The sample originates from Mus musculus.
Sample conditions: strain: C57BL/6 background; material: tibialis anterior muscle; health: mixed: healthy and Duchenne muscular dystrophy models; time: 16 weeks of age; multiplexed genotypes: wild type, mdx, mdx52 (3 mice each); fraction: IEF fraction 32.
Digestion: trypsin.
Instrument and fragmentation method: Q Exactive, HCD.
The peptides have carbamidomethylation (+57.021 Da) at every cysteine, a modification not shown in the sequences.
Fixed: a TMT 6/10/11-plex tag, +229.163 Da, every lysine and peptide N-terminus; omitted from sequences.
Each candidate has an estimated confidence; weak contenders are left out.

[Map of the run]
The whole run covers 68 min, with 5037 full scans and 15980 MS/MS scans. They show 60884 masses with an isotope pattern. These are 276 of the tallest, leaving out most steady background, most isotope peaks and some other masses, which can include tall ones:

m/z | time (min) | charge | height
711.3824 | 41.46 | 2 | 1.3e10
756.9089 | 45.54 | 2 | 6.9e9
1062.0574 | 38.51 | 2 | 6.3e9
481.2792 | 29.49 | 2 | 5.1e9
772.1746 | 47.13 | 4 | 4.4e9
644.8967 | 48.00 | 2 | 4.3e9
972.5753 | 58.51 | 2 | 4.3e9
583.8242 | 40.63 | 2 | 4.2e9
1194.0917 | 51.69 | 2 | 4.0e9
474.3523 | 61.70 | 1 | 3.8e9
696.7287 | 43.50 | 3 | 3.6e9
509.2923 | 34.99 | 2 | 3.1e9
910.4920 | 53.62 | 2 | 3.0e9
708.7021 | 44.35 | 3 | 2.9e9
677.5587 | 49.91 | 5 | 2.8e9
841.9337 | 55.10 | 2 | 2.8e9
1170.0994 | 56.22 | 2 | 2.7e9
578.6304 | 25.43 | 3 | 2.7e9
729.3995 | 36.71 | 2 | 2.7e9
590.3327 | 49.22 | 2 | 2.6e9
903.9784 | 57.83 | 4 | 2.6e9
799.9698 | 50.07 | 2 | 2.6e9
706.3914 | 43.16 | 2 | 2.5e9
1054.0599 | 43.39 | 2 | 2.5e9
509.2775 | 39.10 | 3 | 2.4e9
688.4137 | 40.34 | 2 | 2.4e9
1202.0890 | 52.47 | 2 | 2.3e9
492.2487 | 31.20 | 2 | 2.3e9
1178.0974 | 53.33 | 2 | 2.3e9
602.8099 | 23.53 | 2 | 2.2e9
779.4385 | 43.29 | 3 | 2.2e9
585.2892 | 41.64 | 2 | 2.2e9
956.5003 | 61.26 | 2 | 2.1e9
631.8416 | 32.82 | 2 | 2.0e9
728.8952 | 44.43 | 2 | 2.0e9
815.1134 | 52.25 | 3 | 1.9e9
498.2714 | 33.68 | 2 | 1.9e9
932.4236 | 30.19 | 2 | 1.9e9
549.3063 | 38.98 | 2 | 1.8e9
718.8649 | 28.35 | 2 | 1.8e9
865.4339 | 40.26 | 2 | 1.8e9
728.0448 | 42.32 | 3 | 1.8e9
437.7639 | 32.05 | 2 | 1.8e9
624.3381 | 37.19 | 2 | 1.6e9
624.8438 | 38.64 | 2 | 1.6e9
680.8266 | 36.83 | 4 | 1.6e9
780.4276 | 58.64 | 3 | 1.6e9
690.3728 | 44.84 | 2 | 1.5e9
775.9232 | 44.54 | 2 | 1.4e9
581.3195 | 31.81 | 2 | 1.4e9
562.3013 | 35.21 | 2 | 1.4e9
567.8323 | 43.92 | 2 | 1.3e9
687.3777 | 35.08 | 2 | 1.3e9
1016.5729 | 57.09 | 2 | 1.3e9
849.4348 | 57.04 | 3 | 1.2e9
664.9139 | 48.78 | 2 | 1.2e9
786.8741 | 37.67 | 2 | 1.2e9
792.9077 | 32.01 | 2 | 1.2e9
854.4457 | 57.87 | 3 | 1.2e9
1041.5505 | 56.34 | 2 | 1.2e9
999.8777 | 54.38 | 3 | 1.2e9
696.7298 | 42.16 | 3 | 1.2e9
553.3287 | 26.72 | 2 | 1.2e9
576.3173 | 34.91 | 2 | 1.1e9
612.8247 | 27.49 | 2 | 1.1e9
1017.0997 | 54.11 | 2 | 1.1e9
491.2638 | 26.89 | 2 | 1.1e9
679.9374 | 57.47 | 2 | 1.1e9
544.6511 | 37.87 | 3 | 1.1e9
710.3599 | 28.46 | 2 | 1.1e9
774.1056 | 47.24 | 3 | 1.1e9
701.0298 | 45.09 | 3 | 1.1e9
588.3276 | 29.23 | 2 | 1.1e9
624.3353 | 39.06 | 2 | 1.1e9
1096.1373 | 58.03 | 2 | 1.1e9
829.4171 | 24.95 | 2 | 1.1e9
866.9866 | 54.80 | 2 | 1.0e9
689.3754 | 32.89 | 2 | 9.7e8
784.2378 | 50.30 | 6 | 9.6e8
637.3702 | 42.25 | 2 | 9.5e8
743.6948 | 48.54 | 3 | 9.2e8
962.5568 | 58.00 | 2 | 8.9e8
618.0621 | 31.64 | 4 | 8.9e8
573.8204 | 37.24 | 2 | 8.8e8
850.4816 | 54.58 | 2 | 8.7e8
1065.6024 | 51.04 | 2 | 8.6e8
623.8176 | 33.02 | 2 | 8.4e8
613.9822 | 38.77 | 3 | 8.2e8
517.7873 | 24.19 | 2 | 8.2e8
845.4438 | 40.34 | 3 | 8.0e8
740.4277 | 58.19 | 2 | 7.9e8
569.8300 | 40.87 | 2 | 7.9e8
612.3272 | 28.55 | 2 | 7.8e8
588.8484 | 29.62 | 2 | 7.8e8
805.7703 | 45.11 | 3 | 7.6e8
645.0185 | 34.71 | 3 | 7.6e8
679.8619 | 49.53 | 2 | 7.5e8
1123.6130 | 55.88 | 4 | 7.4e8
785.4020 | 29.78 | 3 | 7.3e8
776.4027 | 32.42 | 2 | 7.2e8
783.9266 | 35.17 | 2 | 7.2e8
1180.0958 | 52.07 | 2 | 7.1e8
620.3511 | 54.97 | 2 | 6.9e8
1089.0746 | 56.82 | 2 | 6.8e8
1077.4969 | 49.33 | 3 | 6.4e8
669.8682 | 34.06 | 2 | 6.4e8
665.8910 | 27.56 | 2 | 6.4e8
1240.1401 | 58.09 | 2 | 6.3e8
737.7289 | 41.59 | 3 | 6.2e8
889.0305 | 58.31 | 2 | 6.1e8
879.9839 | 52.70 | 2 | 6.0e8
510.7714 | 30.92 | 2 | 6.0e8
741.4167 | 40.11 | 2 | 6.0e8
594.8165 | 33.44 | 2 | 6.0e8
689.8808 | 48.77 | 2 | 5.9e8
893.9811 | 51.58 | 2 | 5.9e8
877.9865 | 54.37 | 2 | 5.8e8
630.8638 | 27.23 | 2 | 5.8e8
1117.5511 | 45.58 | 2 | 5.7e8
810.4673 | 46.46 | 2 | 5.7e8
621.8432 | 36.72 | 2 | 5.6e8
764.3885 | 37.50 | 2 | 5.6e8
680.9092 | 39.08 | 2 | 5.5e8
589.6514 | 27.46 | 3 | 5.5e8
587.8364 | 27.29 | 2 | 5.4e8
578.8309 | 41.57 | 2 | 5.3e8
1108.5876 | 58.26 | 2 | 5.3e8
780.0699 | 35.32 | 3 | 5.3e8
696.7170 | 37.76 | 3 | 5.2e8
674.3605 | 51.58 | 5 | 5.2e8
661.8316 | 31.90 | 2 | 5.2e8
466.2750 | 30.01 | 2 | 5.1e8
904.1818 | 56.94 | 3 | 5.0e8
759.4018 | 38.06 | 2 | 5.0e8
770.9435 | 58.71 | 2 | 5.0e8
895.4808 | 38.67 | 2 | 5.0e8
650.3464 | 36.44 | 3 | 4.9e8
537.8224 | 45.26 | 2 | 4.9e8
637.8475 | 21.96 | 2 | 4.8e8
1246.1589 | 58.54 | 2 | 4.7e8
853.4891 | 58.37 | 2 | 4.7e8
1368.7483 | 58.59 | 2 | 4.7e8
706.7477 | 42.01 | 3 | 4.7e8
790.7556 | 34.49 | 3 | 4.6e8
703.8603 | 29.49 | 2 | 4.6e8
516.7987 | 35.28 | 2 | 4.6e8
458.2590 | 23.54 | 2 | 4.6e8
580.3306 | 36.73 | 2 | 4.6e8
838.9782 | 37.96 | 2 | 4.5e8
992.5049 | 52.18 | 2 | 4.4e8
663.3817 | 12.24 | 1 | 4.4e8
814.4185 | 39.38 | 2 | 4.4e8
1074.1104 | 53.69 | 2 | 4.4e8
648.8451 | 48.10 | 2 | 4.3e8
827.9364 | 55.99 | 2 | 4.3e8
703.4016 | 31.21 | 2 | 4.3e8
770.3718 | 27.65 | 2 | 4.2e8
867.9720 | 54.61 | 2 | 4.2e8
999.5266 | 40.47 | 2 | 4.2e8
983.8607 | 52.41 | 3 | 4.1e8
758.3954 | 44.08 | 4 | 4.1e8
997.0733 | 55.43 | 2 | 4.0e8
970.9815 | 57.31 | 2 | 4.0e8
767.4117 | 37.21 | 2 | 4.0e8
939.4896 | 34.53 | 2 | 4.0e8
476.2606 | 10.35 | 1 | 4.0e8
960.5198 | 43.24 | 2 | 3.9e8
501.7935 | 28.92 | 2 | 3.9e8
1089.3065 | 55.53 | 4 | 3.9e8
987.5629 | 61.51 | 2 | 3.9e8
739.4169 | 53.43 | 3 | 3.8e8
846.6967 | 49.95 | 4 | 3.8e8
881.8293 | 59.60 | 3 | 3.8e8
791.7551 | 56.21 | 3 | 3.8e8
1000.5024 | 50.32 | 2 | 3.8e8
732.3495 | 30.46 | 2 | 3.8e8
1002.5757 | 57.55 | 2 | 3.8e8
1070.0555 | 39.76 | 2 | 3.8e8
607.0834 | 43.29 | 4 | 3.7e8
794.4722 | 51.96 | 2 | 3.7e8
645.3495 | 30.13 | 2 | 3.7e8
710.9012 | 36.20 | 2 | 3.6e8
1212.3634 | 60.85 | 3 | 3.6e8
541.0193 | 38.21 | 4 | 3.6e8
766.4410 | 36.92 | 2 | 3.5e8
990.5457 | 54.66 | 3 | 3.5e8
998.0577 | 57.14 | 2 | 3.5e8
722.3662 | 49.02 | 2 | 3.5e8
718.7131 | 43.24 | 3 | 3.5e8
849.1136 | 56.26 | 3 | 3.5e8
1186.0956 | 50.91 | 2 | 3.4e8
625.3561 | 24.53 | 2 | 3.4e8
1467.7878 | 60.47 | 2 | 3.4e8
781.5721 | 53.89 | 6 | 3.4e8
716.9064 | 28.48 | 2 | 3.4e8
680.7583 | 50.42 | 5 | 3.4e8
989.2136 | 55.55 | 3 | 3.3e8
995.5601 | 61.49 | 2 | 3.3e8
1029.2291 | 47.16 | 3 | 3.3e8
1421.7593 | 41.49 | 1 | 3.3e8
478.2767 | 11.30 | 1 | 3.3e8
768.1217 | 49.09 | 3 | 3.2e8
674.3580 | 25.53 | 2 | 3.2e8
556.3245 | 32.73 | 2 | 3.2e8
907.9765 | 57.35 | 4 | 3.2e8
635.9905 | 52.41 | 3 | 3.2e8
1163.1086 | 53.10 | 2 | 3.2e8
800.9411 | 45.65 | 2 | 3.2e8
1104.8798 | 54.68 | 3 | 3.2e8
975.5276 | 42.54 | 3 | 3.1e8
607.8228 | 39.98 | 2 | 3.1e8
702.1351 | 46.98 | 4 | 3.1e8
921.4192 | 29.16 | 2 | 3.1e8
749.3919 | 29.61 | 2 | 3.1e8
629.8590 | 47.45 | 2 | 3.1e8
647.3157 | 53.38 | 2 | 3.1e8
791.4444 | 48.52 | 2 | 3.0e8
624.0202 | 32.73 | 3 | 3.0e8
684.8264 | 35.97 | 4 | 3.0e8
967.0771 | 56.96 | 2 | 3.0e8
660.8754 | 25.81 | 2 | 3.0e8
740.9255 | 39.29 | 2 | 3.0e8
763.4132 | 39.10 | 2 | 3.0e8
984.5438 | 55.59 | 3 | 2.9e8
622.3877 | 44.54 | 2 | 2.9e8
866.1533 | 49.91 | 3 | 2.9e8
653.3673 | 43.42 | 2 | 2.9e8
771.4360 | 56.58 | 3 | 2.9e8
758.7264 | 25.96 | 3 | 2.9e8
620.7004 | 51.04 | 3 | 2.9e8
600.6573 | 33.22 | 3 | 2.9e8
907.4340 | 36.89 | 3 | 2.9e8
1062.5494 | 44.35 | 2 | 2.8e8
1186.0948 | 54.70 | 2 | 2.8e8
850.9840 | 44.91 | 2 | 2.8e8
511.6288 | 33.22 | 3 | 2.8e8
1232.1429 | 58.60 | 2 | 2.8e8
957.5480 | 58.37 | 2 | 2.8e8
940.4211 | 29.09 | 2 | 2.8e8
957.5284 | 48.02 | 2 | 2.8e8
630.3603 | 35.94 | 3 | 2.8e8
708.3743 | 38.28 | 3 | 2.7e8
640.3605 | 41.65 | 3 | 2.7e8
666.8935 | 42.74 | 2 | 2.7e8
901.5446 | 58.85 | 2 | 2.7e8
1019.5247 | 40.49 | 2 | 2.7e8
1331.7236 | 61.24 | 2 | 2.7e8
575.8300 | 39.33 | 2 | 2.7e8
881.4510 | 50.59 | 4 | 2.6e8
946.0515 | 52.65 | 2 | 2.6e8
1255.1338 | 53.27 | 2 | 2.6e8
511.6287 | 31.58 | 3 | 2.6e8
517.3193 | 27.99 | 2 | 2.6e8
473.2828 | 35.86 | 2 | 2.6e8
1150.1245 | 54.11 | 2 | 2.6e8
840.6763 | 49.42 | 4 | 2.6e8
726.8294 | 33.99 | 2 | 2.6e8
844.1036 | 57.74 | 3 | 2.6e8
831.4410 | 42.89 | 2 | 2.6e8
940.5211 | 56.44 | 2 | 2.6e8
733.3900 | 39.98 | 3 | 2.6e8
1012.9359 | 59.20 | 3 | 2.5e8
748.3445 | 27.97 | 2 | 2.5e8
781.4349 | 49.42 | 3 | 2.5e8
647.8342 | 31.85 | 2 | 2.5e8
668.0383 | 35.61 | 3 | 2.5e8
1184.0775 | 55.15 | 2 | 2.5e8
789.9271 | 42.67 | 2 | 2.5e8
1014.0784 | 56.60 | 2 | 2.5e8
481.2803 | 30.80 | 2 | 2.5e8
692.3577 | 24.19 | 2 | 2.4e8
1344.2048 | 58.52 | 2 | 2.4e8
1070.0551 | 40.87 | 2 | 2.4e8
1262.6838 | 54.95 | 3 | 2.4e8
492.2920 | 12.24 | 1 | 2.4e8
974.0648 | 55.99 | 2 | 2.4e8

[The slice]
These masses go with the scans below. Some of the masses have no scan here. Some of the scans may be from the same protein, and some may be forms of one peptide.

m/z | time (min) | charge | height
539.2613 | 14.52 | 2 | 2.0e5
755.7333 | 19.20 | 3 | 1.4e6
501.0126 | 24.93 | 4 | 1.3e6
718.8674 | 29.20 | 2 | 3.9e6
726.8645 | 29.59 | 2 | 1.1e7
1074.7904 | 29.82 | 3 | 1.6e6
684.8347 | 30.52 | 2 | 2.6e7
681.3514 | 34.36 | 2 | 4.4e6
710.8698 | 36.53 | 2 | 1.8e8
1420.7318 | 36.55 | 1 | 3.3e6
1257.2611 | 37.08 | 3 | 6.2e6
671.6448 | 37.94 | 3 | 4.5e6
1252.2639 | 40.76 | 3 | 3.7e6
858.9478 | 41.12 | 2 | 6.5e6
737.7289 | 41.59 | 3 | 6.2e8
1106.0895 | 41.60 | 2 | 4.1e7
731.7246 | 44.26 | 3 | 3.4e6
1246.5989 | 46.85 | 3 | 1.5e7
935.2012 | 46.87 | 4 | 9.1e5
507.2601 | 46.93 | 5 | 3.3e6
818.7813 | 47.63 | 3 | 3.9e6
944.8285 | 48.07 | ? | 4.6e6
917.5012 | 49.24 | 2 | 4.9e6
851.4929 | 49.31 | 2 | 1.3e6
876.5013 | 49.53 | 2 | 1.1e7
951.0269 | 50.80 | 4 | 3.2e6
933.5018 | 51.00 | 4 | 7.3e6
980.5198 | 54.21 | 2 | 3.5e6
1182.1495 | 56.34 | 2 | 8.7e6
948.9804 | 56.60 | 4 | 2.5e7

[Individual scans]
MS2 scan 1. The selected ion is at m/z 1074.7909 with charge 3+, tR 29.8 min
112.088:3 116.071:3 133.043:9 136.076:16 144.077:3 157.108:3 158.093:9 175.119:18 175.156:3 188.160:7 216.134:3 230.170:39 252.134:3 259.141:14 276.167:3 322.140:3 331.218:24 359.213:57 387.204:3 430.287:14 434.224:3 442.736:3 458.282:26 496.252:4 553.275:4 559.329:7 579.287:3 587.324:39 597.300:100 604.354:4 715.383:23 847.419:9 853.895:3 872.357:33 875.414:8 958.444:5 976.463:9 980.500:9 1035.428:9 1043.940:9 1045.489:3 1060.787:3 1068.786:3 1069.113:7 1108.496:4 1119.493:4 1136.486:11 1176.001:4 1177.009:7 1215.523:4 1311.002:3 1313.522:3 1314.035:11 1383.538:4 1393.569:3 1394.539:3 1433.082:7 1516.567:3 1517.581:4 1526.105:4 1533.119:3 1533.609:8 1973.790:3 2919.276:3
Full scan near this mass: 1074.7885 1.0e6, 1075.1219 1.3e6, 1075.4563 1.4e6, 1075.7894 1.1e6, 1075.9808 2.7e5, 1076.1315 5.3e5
Peak labels: imm(R-NH3) = 112.09, imm(C(cam)) = 133.04, imm(Y) = 136.08, y1-H2O = 157.11, y1-NH3 = 158.09, y1 = 175.12, intact tag = 230.17, PPG internal = 252.13, y2-NH3 = 259.14, y2 = 276.17, TGY internal = 322.14, a1 = 331.22, b1 = 359.21, a2 = 430.29, b2 = 458.28, y4 = 496.25, a3 = 559.33, y5-H2O = 579.29, b3 = 587.32, y5 = 597.30, b4 = 715.38, a5 = 847.42, b12++ = 853.90, y7 = 872.36, b5 = 875.41, b6-H2O = 958.44, b6 = 976.46, y18-NH3++ = 1035.43, y18++ = 1043.94, precursor-H2O+++ = 1068.79, precursor-NH3+++ = 1069.11, a7 = 1108.50, b7 = 1136.49, b18++ = 1176.00, b8-H2O = 1215.52, y13 = 1516.57, y13 M+1 = 1517.58
Peptide call: EVEQCTCPPGYRGPSCQDCDTGYTR 99%
Protein: Basement membrane-specific heparan sulfate proteoglycan core protein (Hspg2, Q05793)

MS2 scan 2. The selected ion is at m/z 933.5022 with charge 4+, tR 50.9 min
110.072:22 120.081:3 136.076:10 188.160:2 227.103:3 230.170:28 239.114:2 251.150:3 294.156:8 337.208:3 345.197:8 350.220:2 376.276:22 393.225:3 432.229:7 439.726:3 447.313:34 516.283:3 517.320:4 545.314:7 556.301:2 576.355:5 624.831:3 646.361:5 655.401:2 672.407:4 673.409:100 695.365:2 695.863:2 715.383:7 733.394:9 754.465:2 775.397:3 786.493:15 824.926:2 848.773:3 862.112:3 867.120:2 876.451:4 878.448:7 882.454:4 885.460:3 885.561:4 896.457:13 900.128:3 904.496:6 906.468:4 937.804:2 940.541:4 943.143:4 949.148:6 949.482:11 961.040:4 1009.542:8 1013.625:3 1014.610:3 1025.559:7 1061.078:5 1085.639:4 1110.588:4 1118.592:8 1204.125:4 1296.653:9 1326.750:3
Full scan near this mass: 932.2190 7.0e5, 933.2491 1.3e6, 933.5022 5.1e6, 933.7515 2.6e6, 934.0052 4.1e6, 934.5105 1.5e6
Peak labels: imm(H) = 110.07, imm(Y) = 136.08, EP internal = 227.10, intact tag = 230.17, HT internal = 239.11, y4++ = 337.21, b1 = 345.20, y1 = 376.28, b2 = 432.23, y2 = 447.31, a3 = 517.32, b3 = 545.31, y3 = 576.36, b4 = 646.36, y4-H2O = 655.40, y4 = 673.41, b5-H2O = 715.38, b5 = 733.39, PGKIE internal = 754.47, y5 = 786.49, b20+++ = 848.77, b6-H2O = 878.45, b21+++ = 882.45, y6 = 885.56, b6 = 896.46, b13++ = 904.50, b23+++ = 949.15, b23+++ M+1 = 949.48, b14++ = 961.04, b7 = 1009.54, y7 = 1014.61, b15++ = 1025.56, b16++ = 1061.08, y8 = 1085.64, b8 = 1110.59, b17++ = 1118.59, b19++ = 1204.13, b10 = 1296.65
Peptide call: DSITSYLTGEPGKIEAN[Deamidated]GNHTAEVIPEAK picked at isotope +1 85%; else none of these 15%
Protein: Ankyrin-3 (Ank3, G5E8K5)

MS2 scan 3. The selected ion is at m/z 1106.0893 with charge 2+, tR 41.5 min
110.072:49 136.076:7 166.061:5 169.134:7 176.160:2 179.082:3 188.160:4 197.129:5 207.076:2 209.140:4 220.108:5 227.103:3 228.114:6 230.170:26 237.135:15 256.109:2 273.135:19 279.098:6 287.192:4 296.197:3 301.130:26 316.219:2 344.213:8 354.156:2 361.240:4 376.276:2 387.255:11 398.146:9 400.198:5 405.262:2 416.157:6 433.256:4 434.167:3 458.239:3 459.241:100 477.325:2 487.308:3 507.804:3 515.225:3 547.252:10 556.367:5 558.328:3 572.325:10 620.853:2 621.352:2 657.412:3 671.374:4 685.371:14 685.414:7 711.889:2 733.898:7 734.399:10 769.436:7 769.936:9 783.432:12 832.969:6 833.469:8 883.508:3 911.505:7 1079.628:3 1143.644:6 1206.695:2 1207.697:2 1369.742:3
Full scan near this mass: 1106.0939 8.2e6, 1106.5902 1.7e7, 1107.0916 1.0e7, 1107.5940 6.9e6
Peak labels: imm(H) = 110.07, imm(Y) = 136.08, PV-CO internal = 169.13, PV internal = 197.13, VH-CO internal = 209.14, EP internal = 227.10, intact tag = 230.17, VH internal = 237.14, HY-CO internal = 273.14, YD internal = 279.10, b1 = 287.19, PVV internal = 296.20, HY internal = 301.13, a2 = 316.22, b2 = 344.21, VHY internal = 400.20, HYD internal = 416.16, PVVH internal = 433.26, b3 = 459.24, KE internal = 487.31, VHYD internal = 515.23, y4 = 547.25, PTK internal = 556.37, b8++ = 620.85, b8++ M+1 = 621.35, b9++ = 685.37, PTKE internal = 685.41, b10++ = 733.90, b10++ M+1 = 734.40, b11++ = 783.43, b12++ = 832.97, b12++ M+1 = 833.47, PTKEPE internal = 911.51, b7 = 1143.64, b9 = 1369.74
Peptide call: GGDPTKEPEPVVHYDI 99%
Protein: NADH dehydrogenase [ubiquinone] 1 beta subcomplex subunit 8, mitochondrial (Ndufb8, Q9D6J5)

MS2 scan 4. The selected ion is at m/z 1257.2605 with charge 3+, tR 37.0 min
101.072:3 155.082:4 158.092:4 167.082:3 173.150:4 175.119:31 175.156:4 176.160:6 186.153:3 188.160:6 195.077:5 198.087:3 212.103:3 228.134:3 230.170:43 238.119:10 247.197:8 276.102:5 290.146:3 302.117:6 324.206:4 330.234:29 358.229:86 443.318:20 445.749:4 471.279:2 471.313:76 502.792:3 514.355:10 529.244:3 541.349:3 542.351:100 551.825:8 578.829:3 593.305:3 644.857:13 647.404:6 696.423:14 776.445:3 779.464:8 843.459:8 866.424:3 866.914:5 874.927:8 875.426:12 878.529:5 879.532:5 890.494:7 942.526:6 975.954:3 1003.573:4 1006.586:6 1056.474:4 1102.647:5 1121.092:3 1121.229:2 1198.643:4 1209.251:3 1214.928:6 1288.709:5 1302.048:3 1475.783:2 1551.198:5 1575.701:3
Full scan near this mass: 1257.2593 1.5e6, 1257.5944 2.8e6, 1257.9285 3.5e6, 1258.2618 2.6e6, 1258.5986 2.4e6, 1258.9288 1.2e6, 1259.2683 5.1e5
Peak labels: imm(Q) = 101.07, PG internal = 155.08, y1-NH3 = 158.09, y1 = 175.12, VQ internal = 228.13, intact tag = 230.17, QM[Oxidation] internal = 276.10, y2 = 290.15, PGM[Oxidation] internal = 302.12, y3++ = 324.21, a1 = 330.23, b1 = 358.23, a2 = 443.32, y5++ = 445.75, b2 = 471.31, a3 = 514.36, PGM[Oxidation]VQ internal = 529.24, b3 = 542.35, y7++ = 551.83, y9++ = 644.86, y3 = 647.40, b5 = 696.42, y4 = 776.45, b6-CH4SO = 779.46, b6 = 843.46, y13++ = 874.93, y13++ M+1 = 875.43, b7-CH4SO = 878.53, b7-CH4SO M+1 = 879.53, y5 = 890.49, b7 = 942.53, y15++ = 975.95, y6 = 1003.57, b8-CH4SO = 1006.59, y7 = 1102.65, b9 = 1198.64, y9 = 1288.71
Peptide call: QLAPGM[Oxidation]VQQM[Oxidation]QSVCSDCNGEGEVINEKDR 99%
Protein: DnaJ homolog subfamily A member 2 (Dnaja2, Q9QYJ0)

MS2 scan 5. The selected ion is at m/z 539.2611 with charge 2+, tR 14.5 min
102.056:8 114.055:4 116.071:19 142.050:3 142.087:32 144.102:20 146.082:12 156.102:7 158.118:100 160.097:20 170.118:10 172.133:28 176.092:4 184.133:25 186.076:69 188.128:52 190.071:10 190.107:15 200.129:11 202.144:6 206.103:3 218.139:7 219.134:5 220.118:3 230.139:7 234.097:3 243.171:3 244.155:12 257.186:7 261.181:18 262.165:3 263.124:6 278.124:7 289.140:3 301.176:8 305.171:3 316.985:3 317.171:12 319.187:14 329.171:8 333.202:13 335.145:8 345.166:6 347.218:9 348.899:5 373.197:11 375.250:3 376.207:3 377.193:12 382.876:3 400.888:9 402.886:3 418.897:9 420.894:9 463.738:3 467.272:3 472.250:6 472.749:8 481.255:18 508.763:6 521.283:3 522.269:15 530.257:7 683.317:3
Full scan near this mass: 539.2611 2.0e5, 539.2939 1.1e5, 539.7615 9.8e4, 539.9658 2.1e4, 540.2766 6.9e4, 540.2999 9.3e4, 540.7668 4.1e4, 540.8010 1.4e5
Peak labels: no ion series assigned
Peptide call: no peptide assigned

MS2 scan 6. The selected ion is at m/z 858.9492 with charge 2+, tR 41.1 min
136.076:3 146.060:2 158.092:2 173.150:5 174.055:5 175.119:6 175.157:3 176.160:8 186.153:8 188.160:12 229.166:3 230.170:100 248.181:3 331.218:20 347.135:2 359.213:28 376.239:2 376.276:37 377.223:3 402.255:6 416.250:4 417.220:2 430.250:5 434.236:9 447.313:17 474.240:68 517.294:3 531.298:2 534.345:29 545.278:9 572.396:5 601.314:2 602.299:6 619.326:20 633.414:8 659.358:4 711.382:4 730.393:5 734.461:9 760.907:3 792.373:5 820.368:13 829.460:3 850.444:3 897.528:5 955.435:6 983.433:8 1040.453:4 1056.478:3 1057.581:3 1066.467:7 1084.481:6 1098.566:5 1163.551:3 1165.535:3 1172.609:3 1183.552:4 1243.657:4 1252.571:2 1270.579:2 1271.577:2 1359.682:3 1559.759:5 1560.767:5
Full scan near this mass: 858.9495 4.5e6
Peak labels: imm(Y) = 136.08, intact tag = 230.17, a1 = 331.22, AGW[Dioxidation] internal = 347.14, b1 = 359.21, y1 = 376.28, y2 = 447.31, b2 = 474.24, y3 = 534.35, b3 = 545.28, b4 = 602.30, y4 = 633.41, y5 = 734.46, a5 = 792.37, b5 = 820.37, y6 = 897.53, a6 = 955.44, b6 = 983.43, a7 = 1056.48, b7-H2O = 1066.47, b7 = 1084.48, y7-NH3 = 1098.57, b8-H2O = 1165.54, y8 = 1172.61, b8 = 1183.55, y9 = 1243.66, b9-H2O = 1252.57, b9 = 1270.58, b9 M+1 = 1271.58
Peptide call: EDAGW[Dioxidation]YTVSAK 90%
Protein: Palladin (Palld, Q9ET54)

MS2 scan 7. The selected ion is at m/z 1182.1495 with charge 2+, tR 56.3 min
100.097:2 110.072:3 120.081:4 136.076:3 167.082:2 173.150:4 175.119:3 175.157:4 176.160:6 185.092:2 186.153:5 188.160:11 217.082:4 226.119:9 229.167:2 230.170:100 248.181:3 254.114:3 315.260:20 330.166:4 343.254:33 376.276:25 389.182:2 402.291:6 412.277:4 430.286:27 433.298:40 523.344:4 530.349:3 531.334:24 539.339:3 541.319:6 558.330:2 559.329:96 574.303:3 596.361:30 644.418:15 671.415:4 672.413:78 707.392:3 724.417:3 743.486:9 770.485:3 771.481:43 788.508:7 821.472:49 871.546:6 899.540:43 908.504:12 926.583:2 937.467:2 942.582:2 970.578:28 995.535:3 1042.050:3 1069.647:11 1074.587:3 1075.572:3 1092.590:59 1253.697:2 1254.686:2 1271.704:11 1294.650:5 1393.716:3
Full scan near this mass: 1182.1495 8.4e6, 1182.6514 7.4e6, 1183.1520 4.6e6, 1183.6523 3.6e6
Peak labels: imm(Y) = 136.08, PS-H2O internal = 167.08, PS internal = 185.09, SE internal = 217.08, PQ internal = 226.12, intact tag = 230.17, a1 = 315.26, SEL internal = 330.17, b1 = 343.25, y1 = 376.28, PQY internal = 389.18, a2 = 402.29, b2-H2O = 412.28, b2 = 430.29, y2 = 433.30, a3 = 531.33, b3-H2O = 541.32, b3 = 559.33, y3 = 596.36, a4 = 644.42, b4 = 672.41, y4-NH3 = 707.39, y4 = 724.42, a5 = 743.49, b5 = 771.48, y5 = 821.47, a6 = 871.55, b6 = 899.54, y6 = 908.50, a7 = 942.58, b7 = 970.58, y7 = 995.54, b8 = 1069.65, y8-H2O = 1074.59, y8-NH3 = 1075.57, y8 = 1092.59, b10-H2O = 1253.70, b10-NH3 = 1254.69, b10 = 1271.70, y10 = 1294.65, y11 = 1393.72
Peptide call: LSELVQAVSDPSSPQYGK 99%
Protein: Tripeptidyl-peptidase 1 (Tpp1, O89023)

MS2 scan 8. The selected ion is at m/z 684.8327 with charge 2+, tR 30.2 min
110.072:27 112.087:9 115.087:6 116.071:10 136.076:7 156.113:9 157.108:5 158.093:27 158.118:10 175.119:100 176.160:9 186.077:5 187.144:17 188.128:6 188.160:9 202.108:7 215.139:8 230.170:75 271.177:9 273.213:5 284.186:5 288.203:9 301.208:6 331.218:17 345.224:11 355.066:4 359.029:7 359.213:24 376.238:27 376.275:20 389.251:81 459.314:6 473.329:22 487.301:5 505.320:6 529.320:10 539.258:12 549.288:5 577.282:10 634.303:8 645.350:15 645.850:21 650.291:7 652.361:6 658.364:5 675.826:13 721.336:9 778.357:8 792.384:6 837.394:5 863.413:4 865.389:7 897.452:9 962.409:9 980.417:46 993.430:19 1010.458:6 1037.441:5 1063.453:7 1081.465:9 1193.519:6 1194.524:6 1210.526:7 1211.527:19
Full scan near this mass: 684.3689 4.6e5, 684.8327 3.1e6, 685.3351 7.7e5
Peak labels: imm(R-NH3) = 112.09, y1-H2O = 157.11, y1-NH3 = 158.09, y1 = 175.12, TL-CO internal = 187.14, TL internal = 215.14, intact tag = 230.17, y2-NH3 = 271.18, y2 = 288.20, a1 = 331.22, b1 = 359.21, y3 = 389.25, a2 = 549.29, b2 = 577.28, b3 = 634.30, precursor-H2O++ = 675.83, b4 = 721.34, b5 = 778.36, y8 = 792.38, a6 = 837.39, b6 = 865.39, b7-H2O = 962.41, b7 = 980.42, y9-NH3 = 993.43, y9 = 1010.46, b8-H2O = 1063.45, b8 = 1081.47
Peptide call: EW[Dioxidation]GSGSDTLR 90%
Protein: Sarcoplasmic/endoplasmic reticulum calcium ATPase 2 (Atp2a2, O55143)

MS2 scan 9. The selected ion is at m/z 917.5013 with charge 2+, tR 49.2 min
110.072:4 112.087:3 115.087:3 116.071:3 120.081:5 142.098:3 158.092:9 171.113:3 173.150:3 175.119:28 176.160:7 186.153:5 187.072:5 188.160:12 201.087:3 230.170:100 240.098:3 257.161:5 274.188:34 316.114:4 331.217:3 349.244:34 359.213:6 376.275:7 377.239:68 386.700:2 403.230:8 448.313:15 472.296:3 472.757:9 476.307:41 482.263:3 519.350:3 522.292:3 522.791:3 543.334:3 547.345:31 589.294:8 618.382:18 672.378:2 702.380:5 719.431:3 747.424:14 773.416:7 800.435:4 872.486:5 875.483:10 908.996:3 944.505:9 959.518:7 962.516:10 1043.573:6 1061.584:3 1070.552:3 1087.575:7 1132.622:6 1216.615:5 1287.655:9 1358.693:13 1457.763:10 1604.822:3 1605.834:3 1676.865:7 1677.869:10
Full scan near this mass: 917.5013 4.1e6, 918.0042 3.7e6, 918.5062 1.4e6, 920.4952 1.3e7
Peak labels: imm(R-NH3) = 112.09, imm(F) = 120.08, y1-NH3 = 158.09, VA internal = 171.11, y1 = 175.12, GE internal = 187.07, AE internal = 201.09, intact tag = 230.17, y2-NH3 = 257.16, y2 = 274.19, GEE internal = 316.11, a1 = 349.24, b1 = 377.24, y3 = 403.23, a2 = 448.31, b2 = 476.31, a3 = 519.35, b3 = 547.35, y5 = 589.29, b4 = 618.38, y6 = 702.38, a5 = 719.43, b5 = 747.42, y7 = 773.42, y8 = 872.49, b6 = 875.48, b7-H2O = 944.51, y9 = 959.52, b7 = 962.52, b8-H2O = 1043.57, b8 = 1061.58, y10-NH3 = 1070.55, y10 = 1087.58, b9 = 1132.62, y11 = 1216.62, y12 = 1287.66, y13 = 1358.69, y14 = 1457.76
Peptide call: FVAAEQSVALGEEVR 99%
Protein: Heat shock 70 kDa protein 12B (Hspa12b, Q9CZJ2)

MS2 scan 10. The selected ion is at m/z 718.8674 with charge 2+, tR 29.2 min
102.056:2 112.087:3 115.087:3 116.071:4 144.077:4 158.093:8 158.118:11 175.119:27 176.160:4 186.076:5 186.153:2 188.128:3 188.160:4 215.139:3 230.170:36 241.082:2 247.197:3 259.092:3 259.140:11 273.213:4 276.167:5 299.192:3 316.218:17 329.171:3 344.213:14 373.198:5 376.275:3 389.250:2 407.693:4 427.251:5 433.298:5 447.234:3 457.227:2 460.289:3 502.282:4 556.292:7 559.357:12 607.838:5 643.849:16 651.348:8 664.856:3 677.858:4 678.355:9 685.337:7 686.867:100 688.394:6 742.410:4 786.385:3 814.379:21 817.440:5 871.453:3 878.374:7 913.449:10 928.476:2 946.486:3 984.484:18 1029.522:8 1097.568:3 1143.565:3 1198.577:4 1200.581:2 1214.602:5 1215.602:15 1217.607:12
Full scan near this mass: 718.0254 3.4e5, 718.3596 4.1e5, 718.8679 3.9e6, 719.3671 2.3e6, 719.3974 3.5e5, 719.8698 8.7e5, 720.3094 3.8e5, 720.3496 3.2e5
Peak labels: imm(E) = 102.06, imm(R-NH3) = 112.09, y1-NH3 = 158.09, y1 = 175.12, intact tag = 230.17, y2-NH3 = 259.14, y2 = 276.17, a1 = 316.22, b1 = 344.21, y3 = 389.25, b2-CH4SO = 427.25, y4 = 460.29, b3-CH4SO = 556.29, y5 = 559.36, b4-CH4SO = 685.34, precursor-CH4SO++ = 686.87, y6 = 688.39, b5-CH4SO = 814.38, y7 = 817.44, b5 = 878.37, b6-CH4SO = 913.45, y8-H2O = 928.48, y8 = 946.49, b7-CH4SO = 984.48, y9-CH4SO = 1029.52, b8-CH4SO = 1097.57, b8-H2O = 1143.57
Peptide call: NM[Oxidation]EEEVAITR 99%
Protein: 2-oxoglutarate dehydrogenase complex component E1 (Ogdh, Q60597)

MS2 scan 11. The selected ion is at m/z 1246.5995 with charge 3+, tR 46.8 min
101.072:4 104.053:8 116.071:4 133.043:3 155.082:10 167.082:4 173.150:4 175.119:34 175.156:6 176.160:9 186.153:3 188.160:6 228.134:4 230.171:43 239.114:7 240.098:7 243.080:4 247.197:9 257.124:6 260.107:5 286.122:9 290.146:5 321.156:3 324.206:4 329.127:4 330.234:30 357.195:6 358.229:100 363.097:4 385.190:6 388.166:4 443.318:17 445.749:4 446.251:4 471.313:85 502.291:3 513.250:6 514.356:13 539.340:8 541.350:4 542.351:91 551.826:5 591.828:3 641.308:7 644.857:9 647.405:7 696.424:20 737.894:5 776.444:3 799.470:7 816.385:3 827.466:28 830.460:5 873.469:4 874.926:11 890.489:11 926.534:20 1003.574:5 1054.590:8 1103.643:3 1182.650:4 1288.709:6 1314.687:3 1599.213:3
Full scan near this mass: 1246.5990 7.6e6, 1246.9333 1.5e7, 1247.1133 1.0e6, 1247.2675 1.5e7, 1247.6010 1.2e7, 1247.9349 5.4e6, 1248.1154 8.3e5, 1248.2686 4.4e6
Relative to scan 4, the neutral mass is about 31.98 Da lighter. Shared peaks include scan 4's y4, y5, y5++, y6, y7++, y9, y9++ and y13++.
Peak labels: imm(Q) = 101.07, imm(M) = 104.05, imm(C(cam)) = 133.04, PG internal = 155.08, y1 = 175.12, VQ internal = 228.13, intact tag = 230.17, QQ internal = 257.12, QM internal = 260.11, PGM internal = 286.12, y2 = 290.15, y3++ = 324.21, a1 = 330.23, b1 = 358.23, CSD internal = 363.10, PGMV internal = 385.19, QQM internal = 388.17, a2 = 443.32, y5++ = 445.75, y5++ M+1 = 446.25, b2 = 471.31, y6++ = 502.29, PGMVQ internal = 513.25, a3 = 514.36, b3 = 542.35, y7++ = 551.83, PGMVQQ internal = 641.31, y9++ = 644.86, y3 = 647.41, b5 = 696.42, y11++ = 737.89, y4 = 776.44, a6 = 799.47, b6 = 827.47, y5-NH3 = 873.47, y13++ = 874.93, y5 = 890.49, b7 = 926.53, y6 = 1003.57, b8 = 1054.59, b9 = 1182.65, y9 = 1288.71
Peptide call: QLAPGMVQQMQSVCSDCNGEGEVINEKDR 99%
Protein: DnaJ homolog subfamily A member 2 (Dnaja2, Q9QYJ0)

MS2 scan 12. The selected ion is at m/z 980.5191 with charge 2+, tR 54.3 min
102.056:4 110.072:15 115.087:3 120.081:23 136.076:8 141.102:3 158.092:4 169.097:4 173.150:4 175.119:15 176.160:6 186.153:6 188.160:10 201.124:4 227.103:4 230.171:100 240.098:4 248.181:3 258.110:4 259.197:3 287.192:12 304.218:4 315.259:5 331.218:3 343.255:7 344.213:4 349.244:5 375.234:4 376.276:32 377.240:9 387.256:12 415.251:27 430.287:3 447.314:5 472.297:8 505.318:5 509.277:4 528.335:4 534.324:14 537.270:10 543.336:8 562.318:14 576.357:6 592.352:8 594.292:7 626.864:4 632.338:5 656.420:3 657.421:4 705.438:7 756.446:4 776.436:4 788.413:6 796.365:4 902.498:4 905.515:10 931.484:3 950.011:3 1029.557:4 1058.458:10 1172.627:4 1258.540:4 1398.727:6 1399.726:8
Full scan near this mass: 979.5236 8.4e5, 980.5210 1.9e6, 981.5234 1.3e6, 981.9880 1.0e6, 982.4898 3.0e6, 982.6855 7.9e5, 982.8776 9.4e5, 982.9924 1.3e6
Peak labels: imm(E) = 102.06, imm(F) = 120.08, y1-NH3 = 158.09, y1 = 175.12, intact tag = 230.17, a1 = 259.20, b1 = 287.19, y3 = 375.23, a2 = 387.26, b2 = 415.25, a3 = 534.32, b3 = 562.32, y5 = 632.34, b5 = 788.41, y8 = 931.48, b7 = 1029.56, y10 = 1172.63, y12 = 1398.73, y12 M+1 = 1399.73
Peptide call: GQFPELQGLEQEVTR 99%
Protein: Rho family-interacting cell polarization regulator 1 (Ripor1, Q68FE6)

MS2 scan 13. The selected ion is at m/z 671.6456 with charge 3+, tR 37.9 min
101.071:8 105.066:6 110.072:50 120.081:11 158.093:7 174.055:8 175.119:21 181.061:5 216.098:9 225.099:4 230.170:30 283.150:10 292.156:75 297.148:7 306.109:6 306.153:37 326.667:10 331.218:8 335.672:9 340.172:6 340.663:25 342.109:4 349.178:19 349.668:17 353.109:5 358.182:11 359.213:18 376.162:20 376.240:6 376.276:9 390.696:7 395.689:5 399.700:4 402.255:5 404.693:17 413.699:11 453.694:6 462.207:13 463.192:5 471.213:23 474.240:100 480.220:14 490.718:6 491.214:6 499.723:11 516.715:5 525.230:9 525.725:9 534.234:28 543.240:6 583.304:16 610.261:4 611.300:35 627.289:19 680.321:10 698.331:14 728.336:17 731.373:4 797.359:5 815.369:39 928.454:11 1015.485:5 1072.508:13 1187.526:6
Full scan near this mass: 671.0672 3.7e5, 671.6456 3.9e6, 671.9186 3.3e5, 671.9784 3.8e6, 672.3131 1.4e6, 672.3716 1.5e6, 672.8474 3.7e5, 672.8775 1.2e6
Peak labels: imm(Q) = 101.07, imm(H) = 110.07, imm(F) = 120.08, y1-NH3 = 158.09, y1 = 175.12, SQ internal = 216.10, HS internal = 225.10, intact tag = 230.17, b3-H2O++ = 297.15, SW[Dioxidation] internal = 306.11, b3++ = 306.15, a1 = 331.22, b4-H2O++ = 340.66, b4++ = 349.67, b1 = 359.21, y2-NH3 = 376.16, b5-H2O++ = 404.69, b5++ = 413.70, y3-H2O = 462.21, y3-NH3 = 463.19, b6++ = 471.21, b2 = 474.24, y3 = 480.22, b7-H2O++ = 490.72, b7-NH3++ = 491.21, b7++ = 499.72, b8-H2O++ = 534.23, b8++ = 543.24, a3 = 583.30, y4-NH3 = 610.26, b3 = 611.30, y4 = 627.29, b4-H2O = 680.32, b4 = 698.33, y5 = 728.34, y6-H2O = 797.36, y6 = 815.37, y7 = 928.45, y8 = 1015.49, y9 = 1072.51, y10 = 1187.53
Peptide call: EDHSQDGSLSTFSW[Dioxidation]R 90%
Protein: Chondroitin sulfate proteoglycan 4 (Cspg4, Q8VHY0)

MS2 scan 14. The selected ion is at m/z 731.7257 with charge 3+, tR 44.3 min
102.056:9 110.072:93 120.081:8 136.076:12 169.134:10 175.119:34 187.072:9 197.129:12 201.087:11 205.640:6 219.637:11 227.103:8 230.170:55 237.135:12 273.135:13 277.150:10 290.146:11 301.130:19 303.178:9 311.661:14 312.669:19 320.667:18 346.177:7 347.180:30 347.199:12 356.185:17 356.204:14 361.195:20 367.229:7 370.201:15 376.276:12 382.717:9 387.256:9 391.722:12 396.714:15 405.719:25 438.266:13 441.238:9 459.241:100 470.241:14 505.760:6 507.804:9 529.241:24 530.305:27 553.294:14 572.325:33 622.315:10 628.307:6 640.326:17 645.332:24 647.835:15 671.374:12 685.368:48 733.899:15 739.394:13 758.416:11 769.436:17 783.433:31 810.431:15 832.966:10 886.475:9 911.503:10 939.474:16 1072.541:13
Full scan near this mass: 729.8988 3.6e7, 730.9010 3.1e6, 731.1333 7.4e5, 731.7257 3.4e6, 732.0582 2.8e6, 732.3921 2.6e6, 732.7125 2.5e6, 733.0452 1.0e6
Peak labels: imm(E) = 102.06, imm(H) = 110.07, imm(Y) = 136.08, intact tag = 230.17, b3 = 459.24, b6++ = 507.80, y4 = 529.24, b7++ = 572.33, y5 = 628.31, b9++ = 685.37, b10++ = 733.90, b11++ = 783.43, y12-H2O++ = 810.43, b12++ = 832.97, PTKEPE internal = 911.50
Peptide call: GGDPTKEPEPVVHYD[Dehydrated]I 35%; else none of these 65%
Protein: NADH dehydrogenase [ubiquinone] 1 beta subcomplex subunit 8, mitochondrial (Ndufb8, Q9D6J5), if the peptide is right

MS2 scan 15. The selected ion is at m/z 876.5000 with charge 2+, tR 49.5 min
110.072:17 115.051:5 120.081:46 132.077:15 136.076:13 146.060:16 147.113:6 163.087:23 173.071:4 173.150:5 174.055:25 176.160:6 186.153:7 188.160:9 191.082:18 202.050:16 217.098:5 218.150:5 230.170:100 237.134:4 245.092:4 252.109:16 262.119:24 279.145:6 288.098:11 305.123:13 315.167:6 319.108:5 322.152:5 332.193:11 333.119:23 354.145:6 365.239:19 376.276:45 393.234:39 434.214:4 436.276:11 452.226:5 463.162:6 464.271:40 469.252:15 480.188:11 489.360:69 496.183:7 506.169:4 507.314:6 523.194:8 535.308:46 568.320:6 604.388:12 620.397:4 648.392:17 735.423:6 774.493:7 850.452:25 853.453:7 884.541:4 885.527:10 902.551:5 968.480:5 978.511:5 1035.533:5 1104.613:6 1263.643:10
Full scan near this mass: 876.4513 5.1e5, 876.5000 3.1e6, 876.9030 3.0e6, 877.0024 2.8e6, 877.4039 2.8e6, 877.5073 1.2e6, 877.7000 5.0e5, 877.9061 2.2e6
Peak labels: imm(Y) = 136.08, intact tag = 230.17, a1 = 365.24, y1 = 376.28, b1 = 393.23, a2 = 436.28, b2 = 464.27, y2 = 489.36, a3 = 507.31, b3 = 535.31, y3 = 604.39, a4 = 620.40, b4 = 648.39, b5 = 735.42, y5 = 774.49, b6 = 850.45, y6-H2O = 884.54, y6-NH3 = 885.53, y6 = 902.55, b7 = 978.51, b8 = 1035.53, y8 = 1104.61, b10 = 1263.64
Peptide call: YAALSDQGLDIK 99%
Protein: Palladin (Palld, Q9ET54)

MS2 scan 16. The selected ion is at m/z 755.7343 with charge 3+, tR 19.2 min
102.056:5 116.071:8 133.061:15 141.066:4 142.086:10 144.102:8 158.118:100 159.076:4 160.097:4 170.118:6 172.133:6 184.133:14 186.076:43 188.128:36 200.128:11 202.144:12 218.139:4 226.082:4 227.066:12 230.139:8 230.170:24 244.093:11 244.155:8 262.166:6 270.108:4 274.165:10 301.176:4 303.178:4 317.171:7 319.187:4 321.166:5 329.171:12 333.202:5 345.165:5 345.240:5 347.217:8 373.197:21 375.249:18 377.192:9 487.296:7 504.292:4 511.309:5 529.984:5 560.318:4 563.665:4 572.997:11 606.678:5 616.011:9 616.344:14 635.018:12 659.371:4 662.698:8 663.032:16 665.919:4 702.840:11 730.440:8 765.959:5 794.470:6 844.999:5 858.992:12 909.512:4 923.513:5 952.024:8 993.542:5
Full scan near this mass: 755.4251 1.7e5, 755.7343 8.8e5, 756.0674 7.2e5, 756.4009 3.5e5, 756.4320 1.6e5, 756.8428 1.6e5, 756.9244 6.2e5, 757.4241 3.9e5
Peak labels: imm(E) = 102.06, y1 = 133.06, intact tag = 230.17, y2-H2O = 244.09, b5++ = 665.92, b6++ = 730.44, b7++ = 765.96, b8++ = 794.47, b9++ = 858.99, b10++ = 923.51, b11++ = 952.02, b12-H2O++ = 993.54
Peptide call: KEEKQEAGEEGTEN 90%
Protein: Isoform 2 of High mobility group nucleosome-binding domain-containing protein 3 (Hmgn3, Q9DCB1-2)

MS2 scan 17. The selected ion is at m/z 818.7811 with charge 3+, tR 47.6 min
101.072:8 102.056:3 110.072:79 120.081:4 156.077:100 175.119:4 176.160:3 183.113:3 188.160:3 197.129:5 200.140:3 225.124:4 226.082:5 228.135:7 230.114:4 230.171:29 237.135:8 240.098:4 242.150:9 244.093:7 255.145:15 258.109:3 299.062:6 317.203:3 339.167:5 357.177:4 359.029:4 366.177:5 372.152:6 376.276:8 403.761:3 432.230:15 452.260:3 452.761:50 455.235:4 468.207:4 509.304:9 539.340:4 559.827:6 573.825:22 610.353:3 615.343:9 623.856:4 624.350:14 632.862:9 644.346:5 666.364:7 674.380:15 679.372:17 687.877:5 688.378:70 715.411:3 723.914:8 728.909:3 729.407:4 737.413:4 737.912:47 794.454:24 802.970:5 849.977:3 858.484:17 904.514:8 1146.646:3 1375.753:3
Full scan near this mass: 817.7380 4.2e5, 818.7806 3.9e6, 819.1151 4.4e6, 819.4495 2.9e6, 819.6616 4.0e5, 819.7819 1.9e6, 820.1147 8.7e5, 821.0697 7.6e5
Peak labels: imm(Q) = 101.07, imm(E) = 102.06, imm(H) = 110.07, y1 = 156.08, QV-CO internal = 200.14, NE-H2O internal = 226.08, QV internal = 228.14, TQ internal = 230.11, intact tag = 230.17, y2-H2O = 237.14, EQ-H2O internal = 240.10, IQ internal = 242.15, NE internal = 244.09, y2 = 255.15, EQ internal = 258.11, b1 = 317.20, LNE-H2O internal = 339.17, LNE internal = 357.18, y3-NH3 = 366.18, NEQ internal = 372.15, b2 = 432.23, b4++ = 452.76, b5++ = 509.30, b6++ = 573.83, b7-H2O++ = 615.34, b7++ = 624.35, b8-H2O++ = 679.37, b8++ = 688.38, b9-H2O++ = 728.91, b9-H2O++ M+1 = 729.41, b9++ = 737.91, b10++ = 794.45, b11-NH3++ = 849.98, b11++ = 858.48, b4 = 904.51, b6 = 1146.65, b8 = 1375.75
Peptide call: SDKDLETQVIQLNEQVH 99%
Protein: Microtubule-associated protein RP/EB family member 2 (Mapre2, Q8R001)

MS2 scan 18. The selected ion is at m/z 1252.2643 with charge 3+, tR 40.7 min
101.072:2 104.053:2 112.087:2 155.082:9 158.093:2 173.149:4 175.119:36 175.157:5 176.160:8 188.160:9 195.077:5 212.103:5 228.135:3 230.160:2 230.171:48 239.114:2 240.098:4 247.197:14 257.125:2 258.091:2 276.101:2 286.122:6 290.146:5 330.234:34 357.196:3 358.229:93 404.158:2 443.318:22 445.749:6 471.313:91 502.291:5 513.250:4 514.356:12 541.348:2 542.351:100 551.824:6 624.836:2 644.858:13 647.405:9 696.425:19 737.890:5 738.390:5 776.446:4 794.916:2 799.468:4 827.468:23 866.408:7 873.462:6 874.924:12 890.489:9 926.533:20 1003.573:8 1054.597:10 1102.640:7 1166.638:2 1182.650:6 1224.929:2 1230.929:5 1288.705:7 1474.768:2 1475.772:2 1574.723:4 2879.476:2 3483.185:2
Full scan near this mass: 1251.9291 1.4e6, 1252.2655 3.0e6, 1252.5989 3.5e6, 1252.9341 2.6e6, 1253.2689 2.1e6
Peak labels: imm(Q) = 101.07, imm(M) = 104.05, imm(R-NH3) = 112.09, PG internal = 155.08, y1-NH3 = 158.09, y1 = 175.12, VQ internal = 228.14, intact tag = 230.17, QQ internal = 257.13, QM[Oxidation] internal = 276.10, PGM internal = 286.12, y2 = 290.15, a1 = 330.23, b1 = 358.23, QQM[Oxidation] internal = 404.16, a2 = 443.32, y5++ = 445.75, b2 = 471.31, y6++ = 502.29, PGMVQ internal = 513.25, a3 = 514.36, b3 = 542.35, y7++ = 551.82, y9++ = 644.86, y3 = 647.41, b5 = 696.43, y11++ = 737.89, y11++ M+1 = 738.39, y4 = 776.45, y12++ = 794.92, a6 = 799.47, b6 = 827.47, y13-NH3++ = 866.41, y5-NH3 = 873.46, y13++ = 874.92, y5 = 890.49, b7 = 926.53, y6 = 1003.57, b8 = 1054.60, y7 = 1102.64, b9 = 1182.65, y9 = 1288.71, y11 = 1474.77, y11 M+1 = 1475.77
Peptide call: QLAPGMVQQM[Oxidation]QSVCSDCNGEGEVINEKDR picked at isotope +1 98%
Protein: DnaJ homolog subfamily A member 2 (Dnaja2, Q9QYJ0)

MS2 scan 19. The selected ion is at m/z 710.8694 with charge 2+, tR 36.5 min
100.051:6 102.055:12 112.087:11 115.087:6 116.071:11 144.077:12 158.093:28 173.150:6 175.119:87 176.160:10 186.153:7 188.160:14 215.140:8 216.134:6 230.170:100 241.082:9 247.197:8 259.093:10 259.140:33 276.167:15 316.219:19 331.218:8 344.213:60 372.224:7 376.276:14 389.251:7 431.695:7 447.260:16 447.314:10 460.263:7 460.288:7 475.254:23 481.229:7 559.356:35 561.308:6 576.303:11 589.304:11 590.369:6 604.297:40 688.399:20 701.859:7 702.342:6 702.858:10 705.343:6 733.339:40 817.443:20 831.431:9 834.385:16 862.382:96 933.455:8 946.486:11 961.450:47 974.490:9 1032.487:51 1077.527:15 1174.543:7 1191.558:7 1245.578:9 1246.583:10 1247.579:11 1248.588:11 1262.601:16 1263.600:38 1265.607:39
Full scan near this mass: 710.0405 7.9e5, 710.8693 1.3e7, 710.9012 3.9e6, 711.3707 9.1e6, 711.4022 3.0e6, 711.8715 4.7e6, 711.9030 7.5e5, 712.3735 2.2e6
Against scan 10, this peptide measures about 16.00 Da lighter. Shared peaks include scan 10's y1, y2, y3, y4, y5, y6, y7 and y8. Shifted by that mass: that scan's b5 to 862.38.
Peak labels: imm(E) = 102.06, imm(R-NH3) = 112.09, y1-NH3 = 158.09, y1 = 175.12, IT internal = 215.14, intact tag = 230.17, EE-H2O internal = 241.08, EE internal = 259.09, y2-NH3 = 259.14, y2 = 276.17, a1 = 316.22, b1 = 344.21, y3-NH3 = 372.22, y3 = 389.25, a2 = 447.26, y4 = 460.29, b2 = 475.25, y5 = 559.36, a3 = 576.30, b3 = 604.30, y6 = 688.40, precursor-H2O++ = 701.86, a4 = 705.34, b4 = 733.34, y7 = 817.44, a5 = 834.39, b5 = 862.38, a6 = 933.46, y8 = 946.49, b6 = 961.45, b7 = 1032.49, y9 = 1077.53
Peptide call: NMEEEVAITR 99%
Protein: 2-oxoglutarate dehydrogenase complex component E1 (Ogdh, Q60597)

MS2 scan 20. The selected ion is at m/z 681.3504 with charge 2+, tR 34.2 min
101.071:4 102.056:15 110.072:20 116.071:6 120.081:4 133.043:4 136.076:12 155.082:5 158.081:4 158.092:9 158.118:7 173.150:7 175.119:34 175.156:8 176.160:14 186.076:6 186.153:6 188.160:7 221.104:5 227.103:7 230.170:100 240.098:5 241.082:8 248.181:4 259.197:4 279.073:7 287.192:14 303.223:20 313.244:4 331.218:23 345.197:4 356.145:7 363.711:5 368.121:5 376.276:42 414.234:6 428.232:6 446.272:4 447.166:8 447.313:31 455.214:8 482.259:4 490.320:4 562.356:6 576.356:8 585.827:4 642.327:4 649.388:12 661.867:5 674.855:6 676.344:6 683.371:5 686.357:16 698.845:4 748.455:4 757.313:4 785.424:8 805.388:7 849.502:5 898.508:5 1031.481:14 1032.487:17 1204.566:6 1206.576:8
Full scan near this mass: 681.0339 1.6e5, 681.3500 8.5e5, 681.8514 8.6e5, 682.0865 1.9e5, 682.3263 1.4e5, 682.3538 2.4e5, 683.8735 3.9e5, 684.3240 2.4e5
Peak labels: imm(E) = 102.06, imm(C(cam)) = 133.04, y1-NH3 = 158.09, y1 = 175.12, intact tag = 230.17, a1 = 303.22, b1 = 331.22, PEE internal = 356.15, y3-NH3 = 447.17, PEEV internal = 455.21, y5 = 676.34, b4 = 686.36, b5 = 785.42, y6 = 805.39, b6 = 898.51, y8 = 1031.48, y8 M+1 = 1032.49
Peptide call: TPEEVICER 99%
Protein: Ankyrin repeat and LEM domain-containing protein 2 (Ankle2, Q6P1H6)

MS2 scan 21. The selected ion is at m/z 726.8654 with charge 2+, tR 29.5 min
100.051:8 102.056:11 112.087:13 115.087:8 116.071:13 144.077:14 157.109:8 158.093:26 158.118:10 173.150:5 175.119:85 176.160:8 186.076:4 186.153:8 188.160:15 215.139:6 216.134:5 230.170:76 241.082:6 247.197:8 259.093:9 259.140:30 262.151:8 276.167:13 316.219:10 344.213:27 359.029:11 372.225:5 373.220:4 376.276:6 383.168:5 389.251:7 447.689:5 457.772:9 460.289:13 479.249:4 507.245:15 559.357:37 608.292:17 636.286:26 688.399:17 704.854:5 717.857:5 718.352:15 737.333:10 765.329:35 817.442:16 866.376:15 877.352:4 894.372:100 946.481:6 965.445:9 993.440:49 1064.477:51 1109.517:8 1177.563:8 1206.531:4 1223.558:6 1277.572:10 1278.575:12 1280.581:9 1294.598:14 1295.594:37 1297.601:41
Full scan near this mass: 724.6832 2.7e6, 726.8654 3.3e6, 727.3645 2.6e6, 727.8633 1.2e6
Relative to scan 19, this peptide measures about 31.99 Da heavier. Recurring here: that scan's y1, y2, y3, y4, y5, y6, y7 and y8. Shifted by that mass: scan 19's b2 to 507.25, b3 to 636.29, b4 to 765.33, b5 to 894.37, b6 to 993.44.
Peak labels: imm(E) = 102.06, imm(R-NH3) = 112.09, y1-H2O = 157.11, y1-NH3 = 158.09, y1 = 175.12, IT internal = 215.14, intact tag = 230.17, EE-H2O internal = 241.08, EE internal = 259.09, y2-NH3 = 259.14, y2 = 276.17, a1 = 316.22, b1 = 344.21, y3-NH3 = 372.23, y3 = 389.25, y4 = 460.29, a2 = 479.25, b2 = 507.25, y5 = 559.36, a3 = 608.29, b3 = 636.29, y6 = 688.40, precursor-H2O++ = 717.86, precursor-NH3++ = 718.35, a4 = 737.33, b4 = 765.33, y7 = 817.44, a5 = 866.38, b5-NH3 = 877.35, b5 = 894.37, y8 = 946.48, a6 = 965.45, b6 = 993.44, b7 = 1064.48, y9 = 1109.52, b8 = 1177.56
Peptide call: NM[Dioxidation]EEEVAITR 90%
Protein: 2-oxoglutarate dehydrogenase complex component E1 (Ogdh, Q60597)

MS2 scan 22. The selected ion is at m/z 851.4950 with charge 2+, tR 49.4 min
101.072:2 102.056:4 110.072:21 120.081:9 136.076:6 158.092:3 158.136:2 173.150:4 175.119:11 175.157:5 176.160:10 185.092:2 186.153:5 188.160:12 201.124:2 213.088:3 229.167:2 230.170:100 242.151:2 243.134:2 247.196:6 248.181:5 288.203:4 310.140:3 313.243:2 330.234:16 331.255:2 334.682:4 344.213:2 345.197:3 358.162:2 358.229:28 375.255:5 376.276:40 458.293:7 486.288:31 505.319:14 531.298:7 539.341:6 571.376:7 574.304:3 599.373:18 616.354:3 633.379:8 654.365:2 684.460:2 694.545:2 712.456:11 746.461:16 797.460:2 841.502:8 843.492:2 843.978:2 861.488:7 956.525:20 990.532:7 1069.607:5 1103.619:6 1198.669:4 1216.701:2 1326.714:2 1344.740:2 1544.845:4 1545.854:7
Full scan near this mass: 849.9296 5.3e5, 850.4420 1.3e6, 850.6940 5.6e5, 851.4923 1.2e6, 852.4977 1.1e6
Peak labels: imm(Q) = 101.07, imm(E) = 102.06, intact tag = 230.17, QL internal = 242.15, LE internal = 243.13, a1 = 330.23, LED internal = 358.16, b1 = 358.23, y1 = 376.28, a2 = 458.29, b2 = 486.29, y2 = 505.32, a3 = 571.38, b3 = 599.37, y3-NH3 = 616.35, y3 = 633.38, a4 = 684.46, b4 = 712.46, y4 = 746.46, b5 = 841.50, y5 = 861.49, b6 = 956.53, y6 = 990.53, b7 = 1069.61, y7 = 1103.62, y8 = 1216.70, b9 = 1326.71
Peptide call: QQLLEDLQEK 99%
Protein: Phosphodiesterase 4D interacting protein (myomegalin) (Pde4dip, G3X9L9)

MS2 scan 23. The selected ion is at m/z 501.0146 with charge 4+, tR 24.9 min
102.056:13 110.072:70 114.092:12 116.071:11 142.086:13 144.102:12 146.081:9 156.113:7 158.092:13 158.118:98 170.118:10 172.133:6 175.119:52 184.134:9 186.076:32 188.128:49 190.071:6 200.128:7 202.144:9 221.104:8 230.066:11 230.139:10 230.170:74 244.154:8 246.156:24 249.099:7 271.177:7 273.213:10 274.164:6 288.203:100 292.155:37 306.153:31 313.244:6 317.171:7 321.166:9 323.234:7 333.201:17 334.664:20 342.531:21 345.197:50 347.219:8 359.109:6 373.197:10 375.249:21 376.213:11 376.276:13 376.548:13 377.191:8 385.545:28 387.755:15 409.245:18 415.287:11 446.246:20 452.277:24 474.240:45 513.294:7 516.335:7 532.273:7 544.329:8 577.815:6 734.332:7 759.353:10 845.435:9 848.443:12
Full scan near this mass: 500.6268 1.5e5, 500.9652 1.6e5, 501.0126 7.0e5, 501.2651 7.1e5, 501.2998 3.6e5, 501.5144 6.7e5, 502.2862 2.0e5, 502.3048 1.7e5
Peak labels: imm(E) = 102.06, imm(H) = 110.07, y1-NH3 = 158.09, y1 = 175.12, intact tag = 230.17, y2-NH3 = 271.18, y2 = 288.20, b3++ = 306.15, b4++ = 334.66, b5+++ = 342.53, b1 = 345.20, b6+++ = 385.55, a2 = 446.25, b2 = 474.24, b5++ = 513.29, y4 = 532.27, GKE internal = 544.33, b6++ = 577.82, y6 = 734.33
Peptide call: DEHGKELSDEDIR 99%
Protein: Cytochrome P450, family 4, subfamily f, polypeptide 37 (Cyp4f37, Q3V1F1)

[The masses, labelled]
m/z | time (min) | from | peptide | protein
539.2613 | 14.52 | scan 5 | unassigned | -
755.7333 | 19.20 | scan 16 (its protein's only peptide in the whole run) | KEEKQEAGEEGTEN | Hmgn3 (rests on one peptide)
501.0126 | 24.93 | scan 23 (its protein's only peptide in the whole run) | DEHGKELSDEDIR | Cyp4f37 (rests on one peptide)
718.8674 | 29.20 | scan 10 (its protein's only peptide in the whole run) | NM[Oxidation]EEEVAITR | Ogdh (rests on one peptide)
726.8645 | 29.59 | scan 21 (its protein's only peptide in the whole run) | NM[Dioxidation]EEEVAITR | Ogdh (rests on one peptide)
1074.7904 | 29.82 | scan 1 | EVEQCTCPPGYRGPSCQDCDTGYTR | Hspg2
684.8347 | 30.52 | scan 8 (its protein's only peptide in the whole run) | EW[Dioxidation]GSGSDTLR | Atp2a2 (rests on one peptide)
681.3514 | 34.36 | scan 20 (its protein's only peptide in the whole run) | TPEEVICER | Ankle2 (rests on one peptide)
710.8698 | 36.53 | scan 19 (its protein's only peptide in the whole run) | NMEEEVAITR | Ogdh (rests on one peptide)
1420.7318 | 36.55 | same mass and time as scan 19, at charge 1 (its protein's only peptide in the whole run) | NMEEEVAITR | Ogdh (rests on one peptide)
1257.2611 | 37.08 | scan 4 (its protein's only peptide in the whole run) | QLAPGM[Oxidation]VQQM[Oxidation]QSVCSDCNGEGEVINEKDR | Dnaja2 (rests on one peptide)
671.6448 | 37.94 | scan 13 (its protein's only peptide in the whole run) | EDHSQDGSLSTFSW[Dioxidation]R | Cspg4 (rests on one peptide)
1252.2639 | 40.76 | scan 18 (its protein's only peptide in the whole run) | QLAPGMVQQM[Oxidation]QSVCSDCNGEGEVINEKDR picked at isotope +1 | Dnaja2 (rests on one peptide)
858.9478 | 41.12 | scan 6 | EDAGW[Dioxidation]YTVSAK | Palld
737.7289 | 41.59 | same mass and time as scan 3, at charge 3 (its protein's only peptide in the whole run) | GGDPTKEPEPVVHYDI | Ndufb8 (rests on one peptide)
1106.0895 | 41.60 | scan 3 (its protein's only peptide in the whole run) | GGDPTKEPEPVVHYDI | Ndufb8 (rests on one peptide)
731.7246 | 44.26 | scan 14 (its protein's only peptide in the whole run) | GGDPTKEPEPVVHYD[Dehydrated]I (only a guess) | Ndufb8, if the peptide is right (rests on one peptide)
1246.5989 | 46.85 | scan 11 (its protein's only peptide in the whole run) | QLAPGMVQQMQSVCSDCNGEGEVINEKDR | Dnaja2 (rests on one peptide)
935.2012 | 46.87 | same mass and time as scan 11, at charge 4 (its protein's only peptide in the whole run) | QLAPGMVQQMQSVCSDCNGEGEVINEKDR | Dnaja2 (rests on one peptide)
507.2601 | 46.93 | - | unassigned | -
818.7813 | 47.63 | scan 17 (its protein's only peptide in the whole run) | SDKDLETQVIQLNEQVH | Mapre2 (rests on one peptide)
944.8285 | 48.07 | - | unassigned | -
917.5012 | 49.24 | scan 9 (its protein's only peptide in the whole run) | FVAAEQSVALGEEVR | Hspa12b (rests on one peptide)
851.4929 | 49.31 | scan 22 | QQLLEDLQEK | Pde4dip
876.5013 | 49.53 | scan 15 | YAALSDQGLDIK | Palld
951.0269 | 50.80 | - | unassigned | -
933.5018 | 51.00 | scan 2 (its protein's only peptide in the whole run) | DSITSYLTGEPGKIEAN[Deamidated]GNHTAEVIPEAK picked at isotope +1 | Ank3 (rests on one peptide)
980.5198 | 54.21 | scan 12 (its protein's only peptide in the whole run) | GQFPELQGLEQEVTR | Ripor1 (rests on one peptide)
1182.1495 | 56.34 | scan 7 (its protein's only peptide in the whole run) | LSELVQAVSDPSSPQYGK | Tpp1 (rests on one peptide)
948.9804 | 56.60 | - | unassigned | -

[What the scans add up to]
- Scans 6 and 15: 2 peptides of Palladin (Palld, Q9ET54). These scans cover residues 1326-1336 and 1373-1384 of its 1408 residues.